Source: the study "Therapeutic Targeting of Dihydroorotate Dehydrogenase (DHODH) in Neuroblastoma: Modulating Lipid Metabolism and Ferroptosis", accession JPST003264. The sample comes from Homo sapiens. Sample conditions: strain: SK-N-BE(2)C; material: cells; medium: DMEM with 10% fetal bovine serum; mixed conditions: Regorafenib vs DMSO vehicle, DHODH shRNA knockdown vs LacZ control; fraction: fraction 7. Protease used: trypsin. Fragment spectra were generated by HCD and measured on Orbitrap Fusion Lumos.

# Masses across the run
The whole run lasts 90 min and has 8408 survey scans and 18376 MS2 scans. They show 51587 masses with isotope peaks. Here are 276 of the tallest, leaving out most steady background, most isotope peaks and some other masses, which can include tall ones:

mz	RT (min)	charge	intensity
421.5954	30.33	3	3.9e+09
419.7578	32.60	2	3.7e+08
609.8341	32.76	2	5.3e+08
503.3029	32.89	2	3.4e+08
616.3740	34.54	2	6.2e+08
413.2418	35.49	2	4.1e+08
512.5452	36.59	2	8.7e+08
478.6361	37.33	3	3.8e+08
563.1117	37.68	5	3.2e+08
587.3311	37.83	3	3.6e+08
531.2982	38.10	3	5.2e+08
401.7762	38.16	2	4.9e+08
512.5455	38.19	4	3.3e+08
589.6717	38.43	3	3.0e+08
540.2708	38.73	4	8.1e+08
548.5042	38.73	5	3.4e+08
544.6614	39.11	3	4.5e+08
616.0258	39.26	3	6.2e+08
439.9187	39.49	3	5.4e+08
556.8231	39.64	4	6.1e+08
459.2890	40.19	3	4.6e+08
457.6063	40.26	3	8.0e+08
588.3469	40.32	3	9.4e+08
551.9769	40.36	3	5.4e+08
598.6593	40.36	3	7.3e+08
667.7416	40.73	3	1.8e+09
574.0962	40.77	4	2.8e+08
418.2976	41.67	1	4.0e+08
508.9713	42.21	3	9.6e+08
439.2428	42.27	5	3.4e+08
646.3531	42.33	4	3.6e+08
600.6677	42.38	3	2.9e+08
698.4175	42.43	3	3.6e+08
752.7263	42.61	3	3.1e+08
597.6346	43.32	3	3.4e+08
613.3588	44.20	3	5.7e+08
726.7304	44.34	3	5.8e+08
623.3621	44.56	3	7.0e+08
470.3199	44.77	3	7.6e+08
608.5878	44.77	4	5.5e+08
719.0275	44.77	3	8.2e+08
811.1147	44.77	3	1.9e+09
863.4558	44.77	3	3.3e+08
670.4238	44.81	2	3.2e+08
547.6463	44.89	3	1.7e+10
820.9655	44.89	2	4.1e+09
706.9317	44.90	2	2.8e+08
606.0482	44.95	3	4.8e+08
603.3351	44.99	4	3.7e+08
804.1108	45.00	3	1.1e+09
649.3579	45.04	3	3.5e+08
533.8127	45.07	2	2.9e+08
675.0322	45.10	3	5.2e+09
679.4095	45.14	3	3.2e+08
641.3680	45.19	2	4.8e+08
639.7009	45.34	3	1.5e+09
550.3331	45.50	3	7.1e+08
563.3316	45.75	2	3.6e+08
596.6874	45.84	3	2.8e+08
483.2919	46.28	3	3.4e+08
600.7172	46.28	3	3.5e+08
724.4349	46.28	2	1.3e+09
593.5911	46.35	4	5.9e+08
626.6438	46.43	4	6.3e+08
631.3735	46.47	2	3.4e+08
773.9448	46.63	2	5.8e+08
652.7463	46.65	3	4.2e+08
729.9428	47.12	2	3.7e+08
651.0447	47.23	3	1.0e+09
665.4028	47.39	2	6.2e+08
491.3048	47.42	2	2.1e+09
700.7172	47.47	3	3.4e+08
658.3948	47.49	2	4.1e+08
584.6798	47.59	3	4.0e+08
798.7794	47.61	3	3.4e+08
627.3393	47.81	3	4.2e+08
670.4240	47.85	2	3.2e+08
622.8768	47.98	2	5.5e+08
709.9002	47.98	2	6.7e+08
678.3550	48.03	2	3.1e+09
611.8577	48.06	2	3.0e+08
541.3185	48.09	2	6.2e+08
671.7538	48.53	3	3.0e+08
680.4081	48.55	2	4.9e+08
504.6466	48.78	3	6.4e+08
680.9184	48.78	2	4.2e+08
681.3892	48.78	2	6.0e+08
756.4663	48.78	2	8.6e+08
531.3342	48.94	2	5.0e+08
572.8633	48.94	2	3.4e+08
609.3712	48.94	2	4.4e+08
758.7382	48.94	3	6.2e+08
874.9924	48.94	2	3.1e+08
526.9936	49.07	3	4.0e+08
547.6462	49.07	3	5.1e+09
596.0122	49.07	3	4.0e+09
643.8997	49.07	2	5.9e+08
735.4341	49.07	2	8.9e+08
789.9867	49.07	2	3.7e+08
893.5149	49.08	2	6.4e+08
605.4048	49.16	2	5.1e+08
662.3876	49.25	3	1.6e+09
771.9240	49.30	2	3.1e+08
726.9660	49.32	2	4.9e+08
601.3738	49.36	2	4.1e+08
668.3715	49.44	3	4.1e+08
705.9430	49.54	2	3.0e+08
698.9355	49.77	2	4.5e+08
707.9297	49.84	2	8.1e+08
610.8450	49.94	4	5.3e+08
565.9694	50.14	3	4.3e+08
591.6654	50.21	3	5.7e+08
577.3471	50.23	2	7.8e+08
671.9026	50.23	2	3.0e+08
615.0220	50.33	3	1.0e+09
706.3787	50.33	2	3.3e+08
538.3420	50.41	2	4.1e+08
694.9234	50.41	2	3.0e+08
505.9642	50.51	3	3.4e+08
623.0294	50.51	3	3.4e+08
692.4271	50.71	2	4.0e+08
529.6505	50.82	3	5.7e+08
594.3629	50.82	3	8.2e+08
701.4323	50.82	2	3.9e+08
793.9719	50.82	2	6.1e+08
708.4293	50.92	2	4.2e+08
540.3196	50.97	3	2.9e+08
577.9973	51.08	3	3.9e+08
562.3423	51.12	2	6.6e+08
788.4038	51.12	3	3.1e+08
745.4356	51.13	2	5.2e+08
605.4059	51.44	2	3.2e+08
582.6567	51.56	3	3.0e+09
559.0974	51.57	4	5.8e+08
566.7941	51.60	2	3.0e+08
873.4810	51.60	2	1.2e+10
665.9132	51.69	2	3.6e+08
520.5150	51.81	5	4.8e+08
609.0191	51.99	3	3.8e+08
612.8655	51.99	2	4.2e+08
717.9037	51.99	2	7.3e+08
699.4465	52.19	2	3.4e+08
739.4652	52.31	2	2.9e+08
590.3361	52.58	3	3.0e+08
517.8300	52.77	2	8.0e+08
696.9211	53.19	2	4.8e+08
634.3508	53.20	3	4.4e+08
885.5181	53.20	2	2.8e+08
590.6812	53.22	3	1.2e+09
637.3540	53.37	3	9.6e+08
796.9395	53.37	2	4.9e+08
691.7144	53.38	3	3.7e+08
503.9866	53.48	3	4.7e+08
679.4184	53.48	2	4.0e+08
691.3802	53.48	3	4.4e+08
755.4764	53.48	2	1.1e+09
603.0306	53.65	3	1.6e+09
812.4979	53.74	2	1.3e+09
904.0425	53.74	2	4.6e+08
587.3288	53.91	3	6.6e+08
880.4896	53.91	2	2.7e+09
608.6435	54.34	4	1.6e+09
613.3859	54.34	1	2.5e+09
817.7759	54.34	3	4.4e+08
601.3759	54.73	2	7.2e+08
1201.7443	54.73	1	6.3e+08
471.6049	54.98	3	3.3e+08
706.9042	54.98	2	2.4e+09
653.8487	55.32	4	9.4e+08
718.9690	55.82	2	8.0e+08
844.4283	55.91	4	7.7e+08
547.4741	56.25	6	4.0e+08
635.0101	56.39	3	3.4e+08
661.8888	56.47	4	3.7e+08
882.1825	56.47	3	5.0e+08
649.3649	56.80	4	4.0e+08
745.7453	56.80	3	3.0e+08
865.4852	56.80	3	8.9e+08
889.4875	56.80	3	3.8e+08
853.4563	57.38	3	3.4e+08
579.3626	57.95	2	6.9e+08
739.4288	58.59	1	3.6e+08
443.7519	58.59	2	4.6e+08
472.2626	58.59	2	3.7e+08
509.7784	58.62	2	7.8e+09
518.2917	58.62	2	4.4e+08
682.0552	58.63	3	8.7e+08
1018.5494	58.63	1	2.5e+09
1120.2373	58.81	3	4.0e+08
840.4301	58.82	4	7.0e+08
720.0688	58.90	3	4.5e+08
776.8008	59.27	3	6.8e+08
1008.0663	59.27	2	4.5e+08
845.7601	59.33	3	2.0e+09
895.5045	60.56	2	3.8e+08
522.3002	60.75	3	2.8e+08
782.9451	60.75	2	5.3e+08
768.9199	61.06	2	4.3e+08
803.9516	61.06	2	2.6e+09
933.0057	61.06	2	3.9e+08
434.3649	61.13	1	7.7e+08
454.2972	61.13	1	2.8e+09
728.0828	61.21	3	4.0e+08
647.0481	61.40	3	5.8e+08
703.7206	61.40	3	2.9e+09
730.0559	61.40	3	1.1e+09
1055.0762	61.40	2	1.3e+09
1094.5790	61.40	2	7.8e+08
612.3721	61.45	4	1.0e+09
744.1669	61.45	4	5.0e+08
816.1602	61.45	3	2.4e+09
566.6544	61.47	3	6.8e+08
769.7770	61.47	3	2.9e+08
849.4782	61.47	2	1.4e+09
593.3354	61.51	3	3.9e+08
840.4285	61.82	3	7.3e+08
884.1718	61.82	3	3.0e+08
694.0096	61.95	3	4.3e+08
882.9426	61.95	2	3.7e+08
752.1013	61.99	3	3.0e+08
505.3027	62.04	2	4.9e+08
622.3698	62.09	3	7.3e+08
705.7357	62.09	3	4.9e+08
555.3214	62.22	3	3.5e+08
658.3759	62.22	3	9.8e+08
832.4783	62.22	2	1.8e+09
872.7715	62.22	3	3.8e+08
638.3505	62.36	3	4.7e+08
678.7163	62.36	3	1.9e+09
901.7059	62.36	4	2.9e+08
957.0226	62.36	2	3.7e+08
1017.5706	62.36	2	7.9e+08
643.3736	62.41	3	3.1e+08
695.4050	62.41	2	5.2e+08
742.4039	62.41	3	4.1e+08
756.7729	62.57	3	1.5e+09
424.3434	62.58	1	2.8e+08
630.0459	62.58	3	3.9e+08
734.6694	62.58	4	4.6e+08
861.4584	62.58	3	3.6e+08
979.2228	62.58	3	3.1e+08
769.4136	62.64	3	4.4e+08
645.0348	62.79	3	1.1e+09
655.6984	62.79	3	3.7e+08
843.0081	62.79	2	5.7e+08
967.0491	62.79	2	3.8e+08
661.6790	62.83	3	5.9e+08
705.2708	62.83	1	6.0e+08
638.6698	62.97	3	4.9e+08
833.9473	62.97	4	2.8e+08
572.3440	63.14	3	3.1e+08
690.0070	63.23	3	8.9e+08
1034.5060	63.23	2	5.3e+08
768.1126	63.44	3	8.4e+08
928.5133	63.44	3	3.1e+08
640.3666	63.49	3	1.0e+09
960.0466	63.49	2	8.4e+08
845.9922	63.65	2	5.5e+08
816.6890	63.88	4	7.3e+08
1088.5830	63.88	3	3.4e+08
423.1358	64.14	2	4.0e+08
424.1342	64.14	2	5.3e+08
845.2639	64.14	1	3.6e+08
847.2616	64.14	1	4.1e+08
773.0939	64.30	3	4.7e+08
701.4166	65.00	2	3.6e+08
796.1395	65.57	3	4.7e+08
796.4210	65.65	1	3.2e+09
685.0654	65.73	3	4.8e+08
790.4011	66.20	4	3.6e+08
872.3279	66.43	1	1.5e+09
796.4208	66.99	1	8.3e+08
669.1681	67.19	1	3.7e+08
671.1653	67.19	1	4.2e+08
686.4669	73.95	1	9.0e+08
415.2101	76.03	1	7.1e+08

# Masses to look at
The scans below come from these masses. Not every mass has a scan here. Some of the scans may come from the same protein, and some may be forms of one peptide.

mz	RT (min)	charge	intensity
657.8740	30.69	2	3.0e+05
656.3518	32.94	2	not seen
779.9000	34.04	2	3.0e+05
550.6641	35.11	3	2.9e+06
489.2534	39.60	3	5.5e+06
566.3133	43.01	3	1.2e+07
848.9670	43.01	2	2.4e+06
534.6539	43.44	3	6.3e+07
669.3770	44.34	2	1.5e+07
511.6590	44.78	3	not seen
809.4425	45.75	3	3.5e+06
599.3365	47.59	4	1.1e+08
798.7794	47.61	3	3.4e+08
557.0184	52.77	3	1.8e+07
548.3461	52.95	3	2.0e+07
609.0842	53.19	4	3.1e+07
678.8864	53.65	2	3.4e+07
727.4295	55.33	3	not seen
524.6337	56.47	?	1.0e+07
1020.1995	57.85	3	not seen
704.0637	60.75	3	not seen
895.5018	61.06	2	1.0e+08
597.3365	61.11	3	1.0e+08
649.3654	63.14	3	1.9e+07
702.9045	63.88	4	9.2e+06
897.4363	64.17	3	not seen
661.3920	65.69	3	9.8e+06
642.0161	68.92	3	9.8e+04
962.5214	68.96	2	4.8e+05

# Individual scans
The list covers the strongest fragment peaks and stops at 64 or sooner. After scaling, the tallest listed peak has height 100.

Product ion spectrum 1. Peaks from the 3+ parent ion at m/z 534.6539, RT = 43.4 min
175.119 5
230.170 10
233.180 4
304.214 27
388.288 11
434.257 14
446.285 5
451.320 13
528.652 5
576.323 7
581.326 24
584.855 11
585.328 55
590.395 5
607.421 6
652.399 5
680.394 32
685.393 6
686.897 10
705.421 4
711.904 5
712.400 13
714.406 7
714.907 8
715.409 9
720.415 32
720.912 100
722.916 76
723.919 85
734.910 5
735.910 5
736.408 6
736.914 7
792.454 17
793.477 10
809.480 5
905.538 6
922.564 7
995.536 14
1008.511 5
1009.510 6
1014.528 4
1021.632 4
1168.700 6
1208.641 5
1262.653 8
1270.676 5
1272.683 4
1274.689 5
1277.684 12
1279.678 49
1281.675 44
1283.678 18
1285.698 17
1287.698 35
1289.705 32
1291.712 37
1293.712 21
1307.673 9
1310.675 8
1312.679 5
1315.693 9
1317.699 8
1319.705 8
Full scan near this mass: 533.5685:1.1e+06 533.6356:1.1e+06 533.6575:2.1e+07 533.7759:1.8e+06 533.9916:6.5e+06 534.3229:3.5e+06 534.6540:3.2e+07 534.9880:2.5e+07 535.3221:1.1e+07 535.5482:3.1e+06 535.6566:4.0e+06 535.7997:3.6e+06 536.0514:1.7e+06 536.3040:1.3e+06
Peptide: (tmtpro)-EFVISDRK(tmtpro)
Reliability: very high, 99%
From: Coactosin-like protein (COTL1, Q14019)
Peak identities: 680.394 b3; 304.214 y2++; 581.326 b2; 792.454 y4-NH3; 995.536 b6; 434.257 b1; 451.320 y1; 584.855 y7++; 793.477 b4; 922.564 y5; 576.323 b7++; 1168.700 y7; 607.421 y2; 905.538 y5-NH3; 590.395 y2-NH3; 809.480 y4; 652.399 a3; 528.652 parent-H2O+++; 705.421 y3-NH3; 1021.632 y6

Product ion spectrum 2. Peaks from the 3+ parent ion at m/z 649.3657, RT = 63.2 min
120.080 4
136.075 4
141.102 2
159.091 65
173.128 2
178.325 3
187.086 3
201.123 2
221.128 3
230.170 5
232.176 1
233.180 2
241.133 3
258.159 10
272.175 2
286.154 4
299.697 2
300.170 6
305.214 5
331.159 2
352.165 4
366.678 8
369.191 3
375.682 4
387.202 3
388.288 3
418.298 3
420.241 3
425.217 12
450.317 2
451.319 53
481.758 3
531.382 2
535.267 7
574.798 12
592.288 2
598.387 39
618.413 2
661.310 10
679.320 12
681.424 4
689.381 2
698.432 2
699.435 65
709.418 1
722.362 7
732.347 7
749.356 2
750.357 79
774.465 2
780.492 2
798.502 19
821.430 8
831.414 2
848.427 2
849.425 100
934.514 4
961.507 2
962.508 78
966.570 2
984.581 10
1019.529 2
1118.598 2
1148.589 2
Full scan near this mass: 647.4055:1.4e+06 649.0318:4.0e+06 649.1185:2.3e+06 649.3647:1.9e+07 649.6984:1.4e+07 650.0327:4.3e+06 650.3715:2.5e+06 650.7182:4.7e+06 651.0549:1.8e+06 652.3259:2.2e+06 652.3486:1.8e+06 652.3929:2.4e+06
Peptide: (tmtpro)-DDGSAVIWVTFK(tmtpro)
Reliability: very high, 99%
From: Coactosin-like protein (COTL1, Q14019)
Peak identities: 849.425 b6; 750.357 b5; 962.508 b7; 159.091 imm W; 699.435 y3; 451.319 y1; 598.387 y2; 798.502 y4; 679.320 b4; 984.581 y5; 258.159 int WV-CO; 661.310 b4-H2O; 821.430 a6; 535.267 b2; 732.347 b5-H2O; 722.362 a5; 300.170 int IW; 305.214 intact tag; 120.080 imm F; 286.154 int WV; 681.424 y3-H2O; 934.514 a7; 387.202 int WVT; 420.241 b1; 369.191 int WVT-H2O; 272.175 int IW-CO; 780.492 y4-H2O; 201.123 int VT; 592.288 b3; 831.414 b6-H2O; 1148.589 b8; 966.570 y5-H2O; 299.697 y2++; 173.128 int VT-CO

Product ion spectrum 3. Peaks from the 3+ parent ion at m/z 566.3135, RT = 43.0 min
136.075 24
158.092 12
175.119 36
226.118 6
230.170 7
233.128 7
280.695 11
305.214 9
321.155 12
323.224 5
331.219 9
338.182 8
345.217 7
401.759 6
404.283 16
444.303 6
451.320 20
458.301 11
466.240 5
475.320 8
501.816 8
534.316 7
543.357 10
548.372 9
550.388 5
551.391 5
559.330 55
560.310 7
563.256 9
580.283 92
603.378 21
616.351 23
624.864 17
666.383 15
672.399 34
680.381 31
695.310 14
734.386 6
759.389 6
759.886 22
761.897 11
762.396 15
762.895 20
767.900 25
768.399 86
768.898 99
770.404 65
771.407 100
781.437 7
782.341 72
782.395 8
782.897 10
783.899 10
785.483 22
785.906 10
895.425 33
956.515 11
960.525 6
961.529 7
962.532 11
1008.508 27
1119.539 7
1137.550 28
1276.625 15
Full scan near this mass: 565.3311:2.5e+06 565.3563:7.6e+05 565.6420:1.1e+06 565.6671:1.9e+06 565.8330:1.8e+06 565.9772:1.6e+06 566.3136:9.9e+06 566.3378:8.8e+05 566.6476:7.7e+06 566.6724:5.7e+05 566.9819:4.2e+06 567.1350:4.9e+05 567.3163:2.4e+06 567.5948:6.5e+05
Peptide: (tmtpro)-VRELISDNQYR
Reliability: very high, 99%
From: DNA replication licensing factor MCM3 (MCM3, P25205)
Peak identities: 580.283 y4; 782.341 y6; 559.330 b7++; 175.119 y1; 672.399 b3-NH3; 895.425 y7; 680.381 b9++; 1137.550 y9; 1008.508 y8; 136.075 imm Y; 616.351 b8++; 785.483 b4-NH3; 404.283 b1; 1276.625 y10-NH3; 695.310 y5; 158.092 y1-NH3; 321.155 y2-NH3; 458.301 b5++; 280.695 b2++; 543.357 b2-NH3; 305.214 intact tag; 563.256 y4-NH3; 501.816 b6++; 338.182 y2; 345.217 b3++; 560.310 parent-H2O+++; 1119.539 y9-H2O; 401.759 b4++; 466.240 y3

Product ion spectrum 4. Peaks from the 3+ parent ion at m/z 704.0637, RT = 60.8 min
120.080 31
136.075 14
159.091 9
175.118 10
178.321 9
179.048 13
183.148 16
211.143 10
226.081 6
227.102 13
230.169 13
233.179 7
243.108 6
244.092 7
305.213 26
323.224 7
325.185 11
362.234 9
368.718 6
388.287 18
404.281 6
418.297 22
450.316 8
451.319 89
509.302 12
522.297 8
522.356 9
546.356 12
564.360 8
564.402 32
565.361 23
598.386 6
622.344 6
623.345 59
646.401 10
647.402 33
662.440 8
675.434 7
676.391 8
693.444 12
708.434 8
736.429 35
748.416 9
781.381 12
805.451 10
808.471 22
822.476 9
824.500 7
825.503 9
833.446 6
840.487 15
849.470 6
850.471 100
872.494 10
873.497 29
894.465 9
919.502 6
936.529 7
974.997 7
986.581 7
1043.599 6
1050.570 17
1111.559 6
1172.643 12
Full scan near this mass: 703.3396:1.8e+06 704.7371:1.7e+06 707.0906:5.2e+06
Peptide: (tmtpro)-GFNLNPLNQDELK(tmtpro)
Reliability: very high, 99%
From: p53 and DNA damage-regulated protein 1 (PDRG1, Q9NUG6)
Peak identities: 850.471 b5; 451.319 y1; 623.345 b3; 736.429 b4; 564.402 y2; 120.080 imm F; 305.213 intact tag; 808.471 y4; 1050.570 y6; 183.148 int PL-CO; 693.444 y3; 509.302 b2; 325.185 int LNP; 211.143 int PL; 822.476 a5; 362.234 b1; 708.434 a4; 936.529 y5; 244.092 int QD; 675.434 y3-H2O; 919.502 y5-NH3; 243.108 int NQ; 833.446 b5-NH3; 622.344 y8-NH3++

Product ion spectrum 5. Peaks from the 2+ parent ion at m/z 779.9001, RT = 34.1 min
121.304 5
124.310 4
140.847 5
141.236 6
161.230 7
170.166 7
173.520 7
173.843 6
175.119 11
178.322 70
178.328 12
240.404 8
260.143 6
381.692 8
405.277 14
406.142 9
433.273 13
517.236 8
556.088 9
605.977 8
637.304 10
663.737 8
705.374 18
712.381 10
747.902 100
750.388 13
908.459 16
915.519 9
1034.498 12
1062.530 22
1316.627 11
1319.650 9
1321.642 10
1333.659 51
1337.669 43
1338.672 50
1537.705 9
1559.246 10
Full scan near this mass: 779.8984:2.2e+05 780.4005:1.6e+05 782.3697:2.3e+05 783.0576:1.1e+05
Peptide: (tmtpro)-QAM(ox)GTIGYNQR
Reliability: high, 90%
From: DNA-directed RNA polymerase III subunit RPC2 (POLR3B, Q9NW08)
Peak identities: 747.902 parent-CH4SO++; 1062.530 y10-CH4SO; 908.459 y8; 405.277 a1; 750.388 y6; 433.273 b1; 175.119 y1; 637.304 y5; 915.519 b7-CH4SO

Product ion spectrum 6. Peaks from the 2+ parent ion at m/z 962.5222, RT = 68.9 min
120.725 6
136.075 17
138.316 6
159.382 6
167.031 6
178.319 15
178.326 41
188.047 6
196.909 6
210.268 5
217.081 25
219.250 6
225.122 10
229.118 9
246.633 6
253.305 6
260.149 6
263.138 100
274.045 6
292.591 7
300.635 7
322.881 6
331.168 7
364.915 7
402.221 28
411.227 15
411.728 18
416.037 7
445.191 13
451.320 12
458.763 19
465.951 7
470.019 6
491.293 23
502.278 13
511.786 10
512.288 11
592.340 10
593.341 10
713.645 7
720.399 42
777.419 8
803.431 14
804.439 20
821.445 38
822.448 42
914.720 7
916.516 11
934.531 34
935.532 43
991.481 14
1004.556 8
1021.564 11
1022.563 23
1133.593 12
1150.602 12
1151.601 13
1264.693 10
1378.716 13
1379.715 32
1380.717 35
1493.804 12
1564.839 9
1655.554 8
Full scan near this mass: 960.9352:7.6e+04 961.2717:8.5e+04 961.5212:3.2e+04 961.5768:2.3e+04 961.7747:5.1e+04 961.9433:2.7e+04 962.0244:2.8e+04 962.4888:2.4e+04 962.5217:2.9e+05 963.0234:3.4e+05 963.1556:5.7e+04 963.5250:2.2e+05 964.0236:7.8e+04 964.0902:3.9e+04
Peptide: (tmtpro)-WTQTLSELDLAVPF
Reliability: very high, 99%
From: Nuclear migration protein nudC (NUDC, Q9Y266)
Peak identities: 263.138 y2; 720.399 b3; 821.445 b4; 934.531 b5; 491.293 b1; 803.431 b4-H2O; 1378.716 b9; 445.191 int SELD; 1151.601 b7 iso1; 1150.602 b7; 1021.564 b6; 916.516 b5-H2O; 592.340 b2

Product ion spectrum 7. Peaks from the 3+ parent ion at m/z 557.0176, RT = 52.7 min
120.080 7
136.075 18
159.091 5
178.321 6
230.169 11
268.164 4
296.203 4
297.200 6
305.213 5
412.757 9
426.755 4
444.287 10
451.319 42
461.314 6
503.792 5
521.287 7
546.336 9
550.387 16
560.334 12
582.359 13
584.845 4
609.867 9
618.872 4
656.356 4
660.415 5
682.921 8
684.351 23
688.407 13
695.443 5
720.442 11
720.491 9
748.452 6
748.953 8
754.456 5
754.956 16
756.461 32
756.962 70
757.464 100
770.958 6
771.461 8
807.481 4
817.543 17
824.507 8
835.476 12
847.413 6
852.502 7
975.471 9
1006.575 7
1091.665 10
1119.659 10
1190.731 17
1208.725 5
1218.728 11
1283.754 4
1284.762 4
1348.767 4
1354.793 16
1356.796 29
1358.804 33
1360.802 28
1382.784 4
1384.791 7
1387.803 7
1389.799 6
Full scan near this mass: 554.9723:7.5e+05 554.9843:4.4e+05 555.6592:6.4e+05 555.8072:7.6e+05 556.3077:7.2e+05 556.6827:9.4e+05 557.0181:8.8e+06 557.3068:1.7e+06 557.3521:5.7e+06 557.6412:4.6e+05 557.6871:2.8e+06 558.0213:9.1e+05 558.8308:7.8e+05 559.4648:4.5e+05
Peptide: (tmtpro)-RPFFPGLVK(tmtpro)
Reliability: very high, 99%
From: Isoform 3 of Nucleoside diphosphate kinase B (NME2, P22392-2) (or a close relative)
Peak identities: 451.319 y1; 1190.731 a8; 817.543 y5; 550.387 y2; 688.407 b3-NH3; 560.334 b7++; 835.476 b4-NH3; 1218.728 b8; 1091.665 a7; 1119.659 b7; 609.867 b8++; 720.491 y4; 824.507 a4; 120.080 imm F; 852.502 b4; 1006.575 b6; 461.314 b1; 503.792 b6++; 305.213 intact tag; 1208.725 y8; 426.755 b4++; 268.164 int PGL

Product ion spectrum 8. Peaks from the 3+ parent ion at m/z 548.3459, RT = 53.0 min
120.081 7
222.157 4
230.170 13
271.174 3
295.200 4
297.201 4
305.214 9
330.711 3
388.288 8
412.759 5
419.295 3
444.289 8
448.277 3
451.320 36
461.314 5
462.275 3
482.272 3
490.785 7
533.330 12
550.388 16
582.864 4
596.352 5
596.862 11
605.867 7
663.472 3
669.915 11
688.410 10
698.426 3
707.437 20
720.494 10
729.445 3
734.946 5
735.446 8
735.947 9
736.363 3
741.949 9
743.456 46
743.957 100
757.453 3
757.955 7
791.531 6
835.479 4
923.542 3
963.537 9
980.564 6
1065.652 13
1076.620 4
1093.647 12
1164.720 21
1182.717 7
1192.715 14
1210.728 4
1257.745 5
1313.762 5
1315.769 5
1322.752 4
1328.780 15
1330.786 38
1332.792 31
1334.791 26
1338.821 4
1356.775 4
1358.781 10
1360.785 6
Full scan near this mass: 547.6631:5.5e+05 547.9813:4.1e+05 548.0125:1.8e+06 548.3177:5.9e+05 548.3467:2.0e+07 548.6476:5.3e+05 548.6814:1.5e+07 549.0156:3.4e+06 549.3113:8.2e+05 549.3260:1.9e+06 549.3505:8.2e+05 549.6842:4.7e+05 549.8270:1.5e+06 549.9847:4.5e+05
Peptide: (tmtpro)-RPFFAGLVK(tmtpro)
Reliability: very high, 99%
From: Isoform 3 of Nucleoside diphosphate kinase B (NME2, P22392-2) (or a close relative)
Peak identities: 451.320 y1; 1164.720 a8; 550.388 y2; 1192.715 b8; 1065.652 a7; 1093.647 b7; 596.862 b8++; 720.494 y4; 688.410 b3-NH3; 305.214 intact tag; 963.537 b6-NH3; 120.081 imm F; 1182.717 y8; 490.785 b6++; 980.564 b6; 791.531 y5; 461.314 b1; 1076.620 b7-NH3; 835.479 b4-NH3; 663.472 y3; 923.542 b5; 462.275 b5++; 482.272 b6-NH3++; 271.174 b2-NH3++

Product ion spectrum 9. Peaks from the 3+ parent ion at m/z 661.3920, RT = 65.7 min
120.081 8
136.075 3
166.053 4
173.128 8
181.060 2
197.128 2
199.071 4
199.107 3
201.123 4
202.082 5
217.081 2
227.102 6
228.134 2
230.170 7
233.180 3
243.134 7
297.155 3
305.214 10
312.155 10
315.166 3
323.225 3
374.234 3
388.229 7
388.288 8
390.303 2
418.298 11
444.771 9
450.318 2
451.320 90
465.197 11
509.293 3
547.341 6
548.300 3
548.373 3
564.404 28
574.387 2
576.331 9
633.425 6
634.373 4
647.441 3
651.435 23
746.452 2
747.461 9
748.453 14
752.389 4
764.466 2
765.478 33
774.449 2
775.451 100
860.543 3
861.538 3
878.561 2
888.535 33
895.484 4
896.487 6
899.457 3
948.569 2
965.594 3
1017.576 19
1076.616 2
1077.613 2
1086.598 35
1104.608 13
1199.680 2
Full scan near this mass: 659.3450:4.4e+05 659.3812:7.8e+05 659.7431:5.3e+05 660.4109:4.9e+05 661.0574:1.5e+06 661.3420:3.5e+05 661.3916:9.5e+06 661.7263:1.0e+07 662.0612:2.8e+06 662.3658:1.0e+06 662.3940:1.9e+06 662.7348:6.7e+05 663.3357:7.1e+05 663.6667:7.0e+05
Peptide: (tmtpro)-LEDILESINSIK(tmtpro)
Reliability: very high, 99%
From: Transmembrane emp24 domain-containing protein 5 (TMED5, Q9Y3A6)
Peak identities: 775.451 b4; 451.320 y1; 1086.598 b7-H2O; 888.535 b5; 765.478 y4; 564.404 y2; 651.435 y3; 1017.576 b6; 748.453 y4-NH3; 1104.608 b7; 418.298 b1; 305.214 intact tag; 747.461 y4-H2O; 173.128 int SI-CO; 243.134 int LE; 547.341 b2; 633.425 y3-H2O; 202.082 int NS; 201.123 int SI; 199.071 int ES-H2O; 634.373 a3; 315.166 int SIN; 297.155 int SIN-H2O; 965.594 y6; 374.234 y4-H2O++; 861.538 y5-NH3; 860.543 a5; 1199.680 b8-H2O; 878.561 y5; 217.081 int ES; 228.134 int IN; 948.569 y6-NH3; 390.303 a1; 1077.613 y7-NH3; 1076.616 y7-H2O

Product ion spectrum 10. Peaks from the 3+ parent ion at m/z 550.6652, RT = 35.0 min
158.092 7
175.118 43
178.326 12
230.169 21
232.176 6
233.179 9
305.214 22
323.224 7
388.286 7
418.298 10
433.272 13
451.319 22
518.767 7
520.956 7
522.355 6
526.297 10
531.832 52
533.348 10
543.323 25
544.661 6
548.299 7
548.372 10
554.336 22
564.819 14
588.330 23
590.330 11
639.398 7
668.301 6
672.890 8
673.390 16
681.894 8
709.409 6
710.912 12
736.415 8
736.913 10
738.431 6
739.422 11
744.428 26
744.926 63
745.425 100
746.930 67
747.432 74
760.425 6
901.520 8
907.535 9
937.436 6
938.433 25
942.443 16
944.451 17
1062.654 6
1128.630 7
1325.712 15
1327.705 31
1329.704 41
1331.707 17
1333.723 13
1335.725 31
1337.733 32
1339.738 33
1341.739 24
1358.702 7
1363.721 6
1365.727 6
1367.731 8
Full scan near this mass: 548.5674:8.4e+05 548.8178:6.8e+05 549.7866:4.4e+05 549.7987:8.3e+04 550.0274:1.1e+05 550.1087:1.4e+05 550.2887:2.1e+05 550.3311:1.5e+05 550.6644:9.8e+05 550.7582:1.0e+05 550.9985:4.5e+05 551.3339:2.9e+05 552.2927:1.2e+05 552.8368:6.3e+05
Peptide: (tmtpro)-PADSK(tmtpro)PGTIR
Reliability: low, 50%
Alternatives: another sequence or form (low, 50%)
From: Isoform 3 of Nucleoside diphosphate kinase B (NME2, P22392-2) (or a close relative), if the peptide is right
Peak identities: 531.832 y7++; 175.118 y1; 543.323 y5; 588.330 b3; 305.214 intact tag; 554.336 b5++; 526.297 y5-NH3; 681.894 b8++; 672.890 b8-H2O++; 158.092 y1-NH3; 1062.654 y7; 544.661 parent-H2O+++; 738.431 b9++

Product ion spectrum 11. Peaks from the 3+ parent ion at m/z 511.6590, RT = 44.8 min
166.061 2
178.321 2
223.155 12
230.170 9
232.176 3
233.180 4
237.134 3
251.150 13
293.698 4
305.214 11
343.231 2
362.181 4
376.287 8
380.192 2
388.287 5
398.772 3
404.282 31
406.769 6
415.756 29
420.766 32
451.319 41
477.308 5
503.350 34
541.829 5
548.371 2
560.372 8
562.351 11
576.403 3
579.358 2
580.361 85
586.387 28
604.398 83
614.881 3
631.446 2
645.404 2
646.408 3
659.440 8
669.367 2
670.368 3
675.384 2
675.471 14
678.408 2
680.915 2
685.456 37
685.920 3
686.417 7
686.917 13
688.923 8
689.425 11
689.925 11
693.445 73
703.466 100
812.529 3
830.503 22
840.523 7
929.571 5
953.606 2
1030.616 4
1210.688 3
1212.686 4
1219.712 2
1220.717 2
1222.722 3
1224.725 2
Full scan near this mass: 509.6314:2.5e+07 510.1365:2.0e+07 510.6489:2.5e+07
Peptide: (tmtpro)-VVTVHLEK(tmtpro)
Reliability: very high, 99%
From: Nuclear migration protein nudC (NUDC, Q9Y266)
Peak identities: 703.466 b4; 580.361 y2; 604.398 b3; 693.445 y3; 451.319 y1; 685.456 b4-H2O; 503.350 b2; 420.766 b5++; 404.282 b1; 415.756 y4++; 586.387 b3-H2O; 830.503 y4; 675.471 a4; 251.150 int HL; 223.155 int HL-CO; 562.351 y2-H2O; 305.214 intact tag; 376.287 a1; 840.523 b5; 541.829 b7++; 477.308 b6++; 929.571 y5; 1030.616 y6; 362.181 int HLE-H2O; 237.134 int VH; 812.529 a5; 576.403 a3; 953.606 b6; 380.192 int HLE

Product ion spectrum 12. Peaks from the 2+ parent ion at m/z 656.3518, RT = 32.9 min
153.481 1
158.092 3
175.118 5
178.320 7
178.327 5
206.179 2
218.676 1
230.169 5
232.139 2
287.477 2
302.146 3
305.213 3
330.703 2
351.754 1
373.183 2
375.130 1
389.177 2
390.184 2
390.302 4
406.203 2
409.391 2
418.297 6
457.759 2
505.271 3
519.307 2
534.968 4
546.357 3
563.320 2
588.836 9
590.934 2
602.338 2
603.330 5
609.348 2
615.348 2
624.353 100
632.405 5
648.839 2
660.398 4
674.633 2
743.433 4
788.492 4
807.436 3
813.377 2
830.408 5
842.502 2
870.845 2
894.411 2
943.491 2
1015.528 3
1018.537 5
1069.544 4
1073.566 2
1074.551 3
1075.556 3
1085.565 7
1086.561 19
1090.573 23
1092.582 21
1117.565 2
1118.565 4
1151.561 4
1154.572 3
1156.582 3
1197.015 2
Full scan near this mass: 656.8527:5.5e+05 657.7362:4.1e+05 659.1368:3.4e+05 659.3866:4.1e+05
Peptide: (tmtpro)-IQNM(ox)VSSGR
Reliability: high, 90%
From: Monofunctional C1-tetrahydrofolate synthase, mitochondrial (MTHFD1L, Q6UB35)
Peak identities: 624.353 parent-CH4SO++; 418.297 b1; 175.118 y1; 830.408 y8-CH4SO; 632.405 a3; 390.302 a1; 660.398 b3; 743.433 b4-CH4SO; 305.213 intact tag; 807.436 b4; 158.092 y1-NH3; 505.271 y5; 546.357 b2; 302.146 y3-NH3; 406.203 y4; 842.502 b5-CH4SO; 389.177 y4-NH3; 894.411 y8; 232.139 y2

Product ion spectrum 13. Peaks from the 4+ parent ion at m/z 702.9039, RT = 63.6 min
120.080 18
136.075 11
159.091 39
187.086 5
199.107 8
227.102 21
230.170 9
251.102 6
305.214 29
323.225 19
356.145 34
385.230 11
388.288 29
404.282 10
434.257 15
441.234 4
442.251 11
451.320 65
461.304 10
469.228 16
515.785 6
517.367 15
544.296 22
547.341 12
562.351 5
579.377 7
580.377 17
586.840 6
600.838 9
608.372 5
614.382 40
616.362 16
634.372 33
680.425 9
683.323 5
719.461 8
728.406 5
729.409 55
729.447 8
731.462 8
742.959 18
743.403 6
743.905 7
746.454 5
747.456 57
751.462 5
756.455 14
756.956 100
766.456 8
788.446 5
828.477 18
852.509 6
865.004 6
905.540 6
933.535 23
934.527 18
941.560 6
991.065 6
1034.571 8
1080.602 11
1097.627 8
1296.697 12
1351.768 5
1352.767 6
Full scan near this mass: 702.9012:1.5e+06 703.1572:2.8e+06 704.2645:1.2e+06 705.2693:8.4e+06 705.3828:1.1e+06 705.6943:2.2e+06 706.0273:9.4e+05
Peptide: (tmtpro)-EISLWFK(tmtpro)PEELVDYK(tmtpro)
Reliability: very high, 99%
From: Isoform 3 of Nucleoside diphosphate kinase B (NME2, P22392-2) (or a close relative)
Peak identities: 756.956 b7++; 451.320 y1; 747.456 b4; 729.409 y3; 614.382 y2; 159.091 imm W; 356.145 int PEE; 634.372 b3; 305.214 intact tag; 933.535 b5; 227.102 int PE; 934.527 b10++; 120.080 imm F; 828.477 y4; 580.377 int FK(tmtpro); 616.362 b3-H2O; 469.228 int PEEL; 434.257 b1; 547.341 b2; 1296.697 y8; 136.075 imm Y; 1080.602 b6; 766.456 int WFK(tmtpro); 199.107 int PE-CO; 729.447 b4-H2O; 719.461 a4; 941.560 y5; 905.540 a5; 865.004 y9++; 991.065 b11++; 683.323 int PEELVD; 788.446 int K(tmtpro)PEE

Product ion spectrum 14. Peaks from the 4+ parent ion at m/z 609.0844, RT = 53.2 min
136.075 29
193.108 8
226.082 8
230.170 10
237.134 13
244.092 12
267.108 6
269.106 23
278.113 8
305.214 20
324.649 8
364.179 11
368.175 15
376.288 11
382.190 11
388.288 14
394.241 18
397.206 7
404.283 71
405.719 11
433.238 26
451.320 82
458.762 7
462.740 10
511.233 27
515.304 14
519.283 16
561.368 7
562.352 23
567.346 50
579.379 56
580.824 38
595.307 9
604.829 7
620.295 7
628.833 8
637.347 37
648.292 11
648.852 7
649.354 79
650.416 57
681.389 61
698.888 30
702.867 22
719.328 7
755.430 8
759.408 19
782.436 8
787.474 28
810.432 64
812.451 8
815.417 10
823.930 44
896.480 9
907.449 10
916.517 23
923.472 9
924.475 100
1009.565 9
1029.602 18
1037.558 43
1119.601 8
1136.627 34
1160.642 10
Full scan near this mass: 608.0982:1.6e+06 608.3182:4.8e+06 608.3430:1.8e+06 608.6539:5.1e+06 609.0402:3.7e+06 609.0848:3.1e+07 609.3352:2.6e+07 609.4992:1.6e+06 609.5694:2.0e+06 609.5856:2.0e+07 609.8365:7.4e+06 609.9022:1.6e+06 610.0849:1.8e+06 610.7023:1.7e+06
Peptide: (tmtpro)-VYNENLVHMIEHAQK(tmtpro)
Reliability: very high, 99%
From: Pre-mRNA-splicing factor SPF27 (BCAS2, O75934)
Peak identities: 924.475 b5; 451.320 y1; 649.354 y8++; 404.283 b1; 810.432 b4; 681.389 b3; 650.416 y3; 579.379 y2; 567.346 b2; 823.930 b11++; 1037.558 b6; 580.824 y7++; 637.347 b8++; 1136.627 b7; 698.888 y9++; 136.075 imm Y; 787.474 y4; 511.233 int HMIE; 433.238 y8+++; 562.352 y2-NH3; 916.517 y5; 269.106 int HM; 702.867 b9++; 305.214 intact tag; 759.408 b10++; 394.241 y4++; 1029.602 y6; 368.175 int VHM; 515.304 y6++; 237.134 int VH; 244.092 int NE; 376.288 a1; 382.190 int HMI; 1160.642 y7; 815.417 b11-NH3++; 907.449 b5-NH3; 1009.565 a6; 896.480 a5; 595.307 b12+++; 1119.601 b7-NH3; 278.113 int YN; 628.833 b8-NH3++; 812.451 y11++; 755.430 y10++; 226.082 int NE-H2O; 782.436 a4; 604.829 parent-NH3++++; 458.762 y5++; 561.368 y2-H2O; 267.108 int EH

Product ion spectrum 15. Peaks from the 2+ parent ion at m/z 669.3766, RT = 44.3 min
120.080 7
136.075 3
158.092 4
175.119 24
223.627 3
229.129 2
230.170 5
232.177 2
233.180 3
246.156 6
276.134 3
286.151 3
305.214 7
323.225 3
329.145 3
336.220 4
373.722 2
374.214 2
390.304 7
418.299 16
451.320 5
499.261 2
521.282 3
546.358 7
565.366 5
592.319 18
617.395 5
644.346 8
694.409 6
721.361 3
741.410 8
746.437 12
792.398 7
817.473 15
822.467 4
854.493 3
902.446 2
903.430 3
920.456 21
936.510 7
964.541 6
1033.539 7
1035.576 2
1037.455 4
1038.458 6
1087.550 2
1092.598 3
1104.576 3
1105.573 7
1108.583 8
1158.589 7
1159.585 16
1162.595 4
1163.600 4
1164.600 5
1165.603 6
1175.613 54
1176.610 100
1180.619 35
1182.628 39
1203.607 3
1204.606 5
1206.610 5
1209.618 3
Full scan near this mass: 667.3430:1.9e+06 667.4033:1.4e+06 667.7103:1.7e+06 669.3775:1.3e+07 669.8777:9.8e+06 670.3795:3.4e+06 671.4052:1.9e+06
Peptide: (tmtpro)-LQAEAFQAR
Reliability: very high, 99%
From: Apolipoprotein E (APOE, P02649)
Peak identities: 175.119 y1; 920.456 y8; 592.319 y5; 418.299 b1; 817.473 b5; 746.437 b4; 305.214 intact tag; 390.304 a1; 792.398 y7; 120.080 imm F; 546.358 b2; 246.156 y2; 964.541 b6; 617.395 b3; 158.092 y1-NH3; 521.282 y4; 903.430 y8-NH3; 329.145 int QAE; 1092.598 b7; 721.361 y6; 374.214 y3; 902.446 y8-H2O; 229.129 y2-NH3

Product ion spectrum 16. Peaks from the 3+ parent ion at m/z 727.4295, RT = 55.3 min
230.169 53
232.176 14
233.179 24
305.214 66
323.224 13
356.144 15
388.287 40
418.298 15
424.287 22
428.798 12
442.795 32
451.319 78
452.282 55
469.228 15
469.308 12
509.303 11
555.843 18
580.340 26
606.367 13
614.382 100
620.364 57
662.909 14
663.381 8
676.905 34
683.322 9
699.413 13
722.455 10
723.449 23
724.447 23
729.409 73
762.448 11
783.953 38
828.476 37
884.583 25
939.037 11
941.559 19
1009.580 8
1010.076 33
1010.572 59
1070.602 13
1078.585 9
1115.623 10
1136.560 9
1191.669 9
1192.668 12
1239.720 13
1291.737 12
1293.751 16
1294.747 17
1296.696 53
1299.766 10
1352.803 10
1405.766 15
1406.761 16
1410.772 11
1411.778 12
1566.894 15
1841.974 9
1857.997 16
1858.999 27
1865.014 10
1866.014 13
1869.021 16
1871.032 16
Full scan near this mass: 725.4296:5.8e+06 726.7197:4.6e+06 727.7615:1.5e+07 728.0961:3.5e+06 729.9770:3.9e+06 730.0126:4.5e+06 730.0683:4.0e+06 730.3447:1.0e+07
Relative to scan 13, the neutral mass is about 628.32 Da lighter. The peaks in common include that scan's y1, y2, y3, y4, y5 and y8. Moved by the same mass, divided by the ion's charge: scan 13's b6 to 452.282 (b1 here), b7++ to 442.795 (b2++ here), b10++ to 620.364 (b5++ here), b11++ to 676.905 (b6++ here).
Peptide: (tmtpro)-FK(tmtpro)PEELVDYK(tmtpro)
Reliability: very high, 99%
From: Isoform 3 of Nucleoside diphosphate kinase B (NME2, P22392-2) (or a close relative)
Peak identities: 614.382 y2; 451.319 y1; 729.409 y3; 305.214 intact tag; 620.364 b5++; 452.282 b1; 1296.696 y8; 783.953 b8++; 828.476 y4; 676.905 b6++; 442.795 b2++; 884.583 b2; 424.287 a1; 941.559 y5; 555.843 b4++; 469.228 int PEEL; 356.144 int PEE; 1566.894 b8; 1239.720 b5; 1070.602 y6; 1352.803 b6; 683.322 int PEELVD

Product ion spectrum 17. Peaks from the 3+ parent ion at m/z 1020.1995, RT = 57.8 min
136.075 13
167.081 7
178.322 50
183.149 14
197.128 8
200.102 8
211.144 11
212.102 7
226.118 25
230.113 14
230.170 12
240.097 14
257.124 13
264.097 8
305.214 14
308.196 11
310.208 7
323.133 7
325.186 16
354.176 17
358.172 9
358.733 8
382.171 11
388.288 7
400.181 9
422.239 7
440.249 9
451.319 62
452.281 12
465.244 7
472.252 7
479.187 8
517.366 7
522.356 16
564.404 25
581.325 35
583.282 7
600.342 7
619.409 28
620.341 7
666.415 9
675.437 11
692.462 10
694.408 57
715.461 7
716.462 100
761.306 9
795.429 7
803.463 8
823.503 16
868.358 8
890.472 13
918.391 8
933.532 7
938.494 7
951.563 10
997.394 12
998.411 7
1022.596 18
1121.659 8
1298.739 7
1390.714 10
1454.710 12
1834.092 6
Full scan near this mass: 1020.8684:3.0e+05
Peptide: NPSTNFQEPVQPLTQQQVAQMQLK(tmtpro)
Reliability: high, 90%
From: Spermidine synthase (SRM, P19623)
Peak identities: 451.319 y1; 564.404 y2; 1022.596 y6; 823.503 y4; 325.186 int PVQ; 305.214 intact tag; 382.171 b4-H2O; 675.437 y3-NH3; 692.462 y3; 951.563 y5; 358.172 int TQQ; 400.181 b4; 440.249 int QPLT; 918.391 b8; 1121.659 y7; 212.102 b2; 422.239 int PVQP; 998.411 b9-NH3; 795.429 y11-NH3++

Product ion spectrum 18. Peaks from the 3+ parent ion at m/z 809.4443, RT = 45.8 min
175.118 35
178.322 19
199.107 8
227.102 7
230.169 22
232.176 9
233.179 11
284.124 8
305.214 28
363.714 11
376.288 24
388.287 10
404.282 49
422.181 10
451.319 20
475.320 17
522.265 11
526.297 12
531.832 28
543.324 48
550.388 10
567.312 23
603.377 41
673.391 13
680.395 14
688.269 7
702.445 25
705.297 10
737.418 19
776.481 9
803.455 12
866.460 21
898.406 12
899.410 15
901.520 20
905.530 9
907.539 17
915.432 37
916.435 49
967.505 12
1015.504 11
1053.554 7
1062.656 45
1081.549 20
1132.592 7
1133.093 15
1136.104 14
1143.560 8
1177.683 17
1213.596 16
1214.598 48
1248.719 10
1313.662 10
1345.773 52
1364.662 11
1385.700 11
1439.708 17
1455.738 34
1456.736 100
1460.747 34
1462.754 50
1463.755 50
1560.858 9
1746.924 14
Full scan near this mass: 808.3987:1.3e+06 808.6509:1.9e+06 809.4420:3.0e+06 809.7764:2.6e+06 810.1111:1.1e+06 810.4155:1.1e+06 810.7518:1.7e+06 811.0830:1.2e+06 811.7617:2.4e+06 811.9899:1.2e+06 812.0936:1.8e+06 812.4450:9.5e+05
Peptide: (tmtpro)-VM(diox)LGETNPADSK(tmtpro)PGTIR
Reliability: high, 90%
From: Isoform 3 of Nucleoside diphosphate kinase B (NME2, P22392-2) (or a close relative)
Peak identities: 1345.773 y10; 404.282 b1; 543.324 y5; 1062.656 y7; 175.118 y1; 305.214 intact tag; 531.832 y7++; 376.288 a1; 567.312 b2; 866.460 b5; 1081.549 b7; 737.418 b4; 1177.683 y8; 680.395 b3; 1746.924 y14; 673.391 y10++; 967.505 b6; 803.455 int PADSK(tmtpro); 526.297 y5-NH3; 1364.662 b10; 1248.719 y9; 1560.858 y12; 284.124 int PAD; 1053.554 a7

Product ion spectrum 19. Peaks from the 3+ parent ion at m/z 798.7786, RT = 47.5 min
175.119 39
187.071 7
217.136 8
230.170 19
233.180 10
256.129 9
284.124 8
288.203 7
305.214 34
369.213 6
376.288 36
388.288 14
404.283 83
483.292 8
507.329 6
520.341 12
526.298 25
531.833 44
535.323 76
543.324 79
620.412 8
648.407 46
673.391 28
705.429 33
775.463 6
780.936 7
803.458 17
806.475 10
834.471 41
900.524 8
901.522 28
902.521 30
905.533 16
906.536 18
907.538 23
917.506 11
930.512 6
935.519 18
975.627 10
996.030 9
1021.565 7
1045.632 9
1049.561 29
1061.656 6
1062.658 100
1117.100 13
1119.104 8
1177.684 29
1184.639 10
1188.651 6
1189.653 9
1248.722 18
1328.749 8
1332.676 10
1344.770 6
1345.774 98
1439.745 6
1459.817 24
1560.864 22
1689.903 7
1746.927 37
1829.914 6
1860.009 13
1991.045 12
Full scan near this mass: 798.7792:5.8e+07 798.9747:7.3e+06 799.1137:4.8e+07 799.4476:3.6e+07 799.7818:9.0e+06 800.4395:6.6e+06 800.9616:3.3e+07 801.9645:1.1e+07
Against scan 18, the neutral mass is about 32.00 Da lighter. Shared peaks include scan 18's y7, y7++, y8, y9, y10, y10++, y12 and y14. Shifted by that mass: scan 18's b2 to 535.323, b3 to 648.407, b4 to 705.429, b5 to 834.471, b6 to 935.519.
Peptide: (tmtpro)-VMLGETNPADSK(tmtpro)PGTIR
Reliability: very high, 99%
From: Isoform 3 of Nucleoside diphosphate kinase B (NME2, P22392-2) (or a close relative)
Peak identities: 1062.658 y7; 1345.774 y10; 404.283 b1; 543.324 y5; 535.323 b2; 648.407 b3; 531.833 y7++; 834.471 b5; 175.119 y1; 1746.927 y14; 376.288 a1; 305.214 intact tag; 705.429 b4; 1177.684 y8; 1049.561 b7; 673.391 y10++; 526.298 y5-NH3; 1459.817 y11; 1560.864 y12; 935.519 b6; 1248.722 y9; 803.458 int PADSK(tmtpro); 1860.009 y15; 520.341 int SK(tmtpro); 1991.045 y16; 917.506 b6-H2O; 975.627 y6; 1332.676 b10; 806.475 a5; 256.129 int PGT; 996.030 y16++; 1045.632 y7-NH3; 620.412 a3; 284.124 int PAD; 1328.749 y10-NH3; 1021.565 a7; 288.203 y2; 1689.903 y13; 187.071 int GE; 780.936 y12++; 930.512 y15++; 507.329 a2; 369.213 int PGTI

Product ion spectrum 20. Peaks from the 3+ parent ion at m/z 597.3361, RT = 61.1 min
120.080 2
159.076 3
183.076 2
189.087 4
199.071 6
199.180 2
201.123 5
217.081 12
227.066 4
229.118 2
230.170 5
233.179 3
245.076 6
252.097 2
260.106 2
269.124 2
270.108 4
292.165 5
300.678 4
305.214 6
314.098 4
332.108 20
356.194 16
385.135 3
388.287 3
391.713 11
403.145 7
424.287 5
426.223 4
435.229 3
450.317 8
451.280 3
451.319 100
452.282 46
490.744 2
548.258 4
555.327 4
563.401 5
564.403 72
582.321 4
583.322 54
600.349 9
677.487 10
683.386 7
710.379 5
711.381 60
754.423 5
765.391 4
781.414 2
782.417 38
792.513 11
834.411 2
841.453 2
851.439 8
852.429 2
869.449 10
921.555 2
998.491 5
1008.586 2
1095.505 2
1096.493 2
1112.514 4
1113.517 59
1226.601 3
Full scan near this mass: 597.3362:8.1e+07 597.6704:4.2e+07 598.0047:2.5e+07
Peptide: (tmtpro)-FMQASEDLLK(tmtpro)
Reliability: very high, 99%
From: Isoform 3 of Nucleoside diphosphate kinase B (NME2, P22392-2) (or a close relative)
Peak identities: 451.319 y1; 564.403 y2; 711.381 b3; 1113.517 b7; 583.322 b2; 452.282 b1; 782.417 b4; 332.108 int SED; 217.081 int SE; 792.513 y4; 869.449 b5; 677.487 y3; 851.439 b5-H2O; 403.145 int ASED; 683.386 a3; 245.076 int ED; 305.214 intact tag; 199.071 int SE-H2O; 754.423 a4; 201.123 int DL-CO; 424.287 a1; 998.491 b6; 189.087 int SE-CO; 227.066 int ED-H2O; 314.098 int SED-H2O; 765.391 b4-NH3; 555.327 a2; 1226.601 b8; 159.076 int AS; 1096.493 b7-NH3; 260.106 int MQ; 1095.505 b7-H2O; 921.555 y5; 1008.586 y6; 229.118 int DL; 852.429 b5-NH3; 120.080 imm F; 841.453 a5

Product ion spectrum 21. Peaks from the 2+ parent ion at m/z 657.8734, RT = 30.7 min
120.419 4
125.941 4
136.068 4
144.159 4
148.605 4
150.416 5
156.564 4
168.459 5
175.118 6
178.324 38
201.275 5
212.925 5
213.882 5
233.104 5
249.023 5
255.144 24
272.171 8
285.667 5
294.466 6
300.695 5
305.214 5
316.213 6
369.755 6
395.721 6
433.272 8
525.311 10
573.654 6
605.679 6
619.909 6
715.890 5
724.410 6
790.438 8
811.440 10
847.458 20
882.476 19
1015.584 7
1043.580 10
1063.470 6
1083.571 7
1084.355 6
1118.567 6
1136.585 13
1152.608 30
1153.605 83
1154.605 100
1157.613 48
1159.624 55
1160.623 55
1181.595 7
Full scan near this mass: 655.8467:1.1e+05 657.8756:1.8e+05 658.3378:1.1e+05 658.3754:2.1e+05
Peptide: (tmtpro)-QASQAGPVPR
Reliability: very high, 99%
From: Synapsin-1 (SYN1, P17600)
Peak identities: 255.144 y2-NH3; 847.458 b6; 882.476 y9; 811.440 y8; 525.311 y5; 1043.580 b8; 272.171 y2; 433.272 b1; 790.438 b5; 1015.584 a8; 724.410 y7; 175.118 y1; 305.214 intact tag

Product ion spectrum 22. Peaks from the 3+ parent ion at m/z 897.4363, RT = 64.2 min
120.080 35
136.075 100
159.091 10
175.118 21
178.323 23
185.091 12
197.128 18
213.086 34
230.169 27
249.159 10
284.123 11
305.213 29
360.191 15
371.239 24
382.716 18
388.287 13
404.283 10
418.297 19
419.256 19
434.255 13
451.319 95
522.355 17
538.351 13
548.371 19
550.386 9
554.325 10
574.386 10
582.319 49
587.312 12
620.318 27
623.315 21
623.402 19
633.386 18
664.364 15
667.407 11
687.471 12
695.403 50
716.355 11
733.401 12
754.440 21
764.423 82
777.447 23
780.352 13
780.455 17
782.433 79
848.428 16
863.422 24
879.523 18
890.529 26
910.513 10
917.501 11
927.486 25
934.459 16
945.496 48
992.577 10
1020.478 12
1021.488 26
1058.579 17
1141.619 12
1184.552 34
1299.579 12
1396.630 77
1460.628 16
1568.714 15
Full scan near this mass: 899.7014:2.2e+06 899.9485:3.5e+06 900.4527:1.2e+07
Peptide: (tmtpro)-NYLSYLTAPDYSAFETDIM(ox)R
Reliability: high, 90%
From: Pre-mRNA-splicing factor SPF27 (BCAS2, O75934)
Peak identities: 136.075 imm Y; 764.423 b4-H2O; 782.433 b4; 1396.630 y12-CH4SO; 695.403 b3; 582.319 b2; 945.496 b5; 120.080 imm F; 1184.552 y10-CH4SO; 305.213 intact tag; 1021.488 y9-CH4SO; 927.486 b5-H2O; 371.239 y3-CH4SO; 863.422 y7-CH4SO; 754.440 a4; 175.118 y1; 419.256 b1; 1058.579 b6; 934.459 y8-CH4SO; 1460.628 y12; 1568.714 y14-CH4SO; 780.352 y6; 587.312 y5-CH4SO; 1141.619 b7-H2O; 1299.579 y11-CH4SO; 917.501 a5; 667.407 a3; 716.355 y6-CH4SO; 284.123 int APD; 554.325 a2
Likely co-fragmented peptide: (tmtpro)-VVALSMSPVDDTFISGSLDK(tmtpro) (3+, m/z 897.16): 451.319 y1; 574.386 b3; 687.471 b4; 910.513 y6; 992.577 b7

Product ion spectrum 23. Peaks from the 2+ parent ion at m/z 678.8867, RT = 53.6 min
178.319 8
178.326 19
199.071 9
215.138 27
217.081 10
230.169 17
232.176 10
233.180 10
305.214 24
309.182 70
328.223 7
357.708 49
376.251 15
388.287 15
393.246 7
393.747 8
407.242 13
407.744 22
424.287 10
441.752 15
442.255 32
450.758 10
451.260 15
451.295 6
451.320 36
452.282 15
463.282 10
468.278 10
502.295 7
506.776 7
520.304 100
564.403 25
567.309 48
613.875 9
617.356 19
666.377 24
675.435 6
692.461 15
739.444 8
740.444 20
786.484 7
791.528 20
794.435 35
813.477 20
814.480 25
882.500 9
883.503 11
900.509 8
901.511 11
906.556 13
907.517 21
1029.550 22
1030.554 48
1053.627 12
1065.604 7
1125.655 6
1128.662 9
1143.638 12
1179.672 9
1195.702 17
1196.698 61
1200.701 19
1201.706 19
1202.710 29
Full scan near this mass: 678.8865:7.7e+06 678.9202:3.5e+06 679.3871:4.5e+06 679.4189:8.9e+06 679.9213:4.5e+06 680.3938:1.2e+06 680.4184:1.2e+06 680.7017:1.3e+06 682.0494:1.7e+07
Peptide: not identified

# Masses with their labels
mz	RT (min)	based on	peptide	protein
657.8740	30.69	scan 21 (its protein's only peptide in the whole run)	(tmtpro)-QASQAGPVPR	SYN1 (rests on one peptide)
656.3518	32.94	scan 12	(tmtpro)-IQNM(ox)VSSGR	MTHFD1L
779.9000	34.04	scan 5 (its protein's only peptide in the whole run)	(tmtpro)-QAM(ox)GTIGYNQR	POLR3B (rests on one peptide)
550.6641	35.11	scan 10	(tmtpro)-PADSK(tmtpro)PGTIR (uncertain)	NME2 (or a close relative), if the peptide is right
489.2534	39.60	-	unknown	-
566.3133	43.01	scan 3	(tmtpro)-VRELISDNQYR	MCM3
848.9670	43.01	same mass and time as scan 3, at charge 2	(tmtpro)-VRELISDNQYR	MCM3
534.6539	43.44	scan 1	(tmtpro)-EFVISDRK(tmtpro)	COTL1
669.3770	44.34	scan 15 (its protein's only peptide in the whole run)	(tmtpro)-LQAEAFQAR	APOE (rests on one peptide)
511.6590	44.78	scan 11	(tmtpro)-VVTVHLEK(tmtpro)	NUDC
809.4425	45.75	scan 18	(tmtpro)-VM(diox)LGETNPADSK(tmtpro)PGTIR	NME2 (or a close relative)
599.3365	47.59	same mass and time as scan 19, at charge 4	(tmtpro)-VMLGETNPADSK(tmtpro)PGTIR	NME2 (or a close relative)
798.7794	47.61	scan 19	(tmtpro)-VMLGETNPADSK(tmtpro)PGTIR	NME2 (or a close relative)
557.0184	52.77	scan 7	(tmtpro)-RPFFPGLVK(tmtpro)	NME2 (or a close relative)
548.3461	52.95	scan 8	(tmtpro)-RPFFAGLVK(tmtpro)	NME2 (or a close relative)
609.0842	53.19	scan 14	(tmtpro)-VYNENLVHMIEHAQK(tmtpro)	BCAS2
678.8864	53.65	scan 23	unknown	-
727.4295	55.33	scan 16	(tmtpro)-FK(tmtpro)PEELVDYK(tmtpro)	NME2 (or a close relative)
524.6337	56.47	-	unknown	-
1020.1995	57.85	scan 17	NPSTNFQEPVQPLTQQQVAQMQLK(tmtpro)	SRM
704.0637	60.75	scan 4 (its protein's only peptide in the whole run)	(tmtpro)-GFNLNPLNQDELK(tmtpro)	PDRG1 (rests on one peptide)
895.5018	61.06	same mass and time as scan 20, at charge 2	(tmtpro)-FMQASEDLLK(tmtpro)	NME2 (or a close relative)
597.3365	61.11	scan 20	(tmtpro)-FMQASEDLLK(tmtpro)	NME2 (or a close relative)
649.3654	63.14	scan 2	(tmtpro)-DDGSAVIWVTFK(tmtpro)	COTL1
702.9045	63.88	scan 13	(tmtpro)-EISLWFK(tmtpro)PEELVDYK(tmtpro)	NME2 (or a close relative)
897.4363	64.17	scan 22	(tmtpro)-NYLSYLTAPDYSAFETDIM(ox)R	BCAS2
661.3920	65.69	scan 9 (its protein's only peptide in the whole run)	(tmtpro)-LEDILESINSIK(tmtpro)	TMED5 (rests on one peptide)
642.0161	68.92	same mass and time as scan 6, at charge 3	(tmtpro)-WTQTLSELDLAVPF	NUDC
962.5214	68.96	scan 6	(tmtpro)-WTQTLSELDLAVPF	NUDC

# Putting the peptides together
- Scans 1 and 2: 2 peptides of Coactosin-like protein (COTL1, Q14019). These scans cover residues 19-30 and 111-118 of its 142 residues.
- Scans 6 and 11: 2 peptides of Nuclear migration protein nudC (NUDC, Q9Y266). These scans cover residues 174-187 and 240-247 of its 331 residues.
- Scans 7, 8, 13, 16, 18, 19 and 20: 6 peptides of Isoform 3 of Nucleoside diphosphate kinase B (NME2, P22392-2). These scans cover residues 40-49, 58-66, 89-105, 173-181 and 244-258 of its 267 residues. Each could also come from a close relative. Scan 10 may belong here too.
- Scans 14 and 22: 2 peptides of Pre-mRNA-splicing factor SPF27 (BCAS2, O75934). These scans cover residues 48-67 and 137-151 of its 225 residues.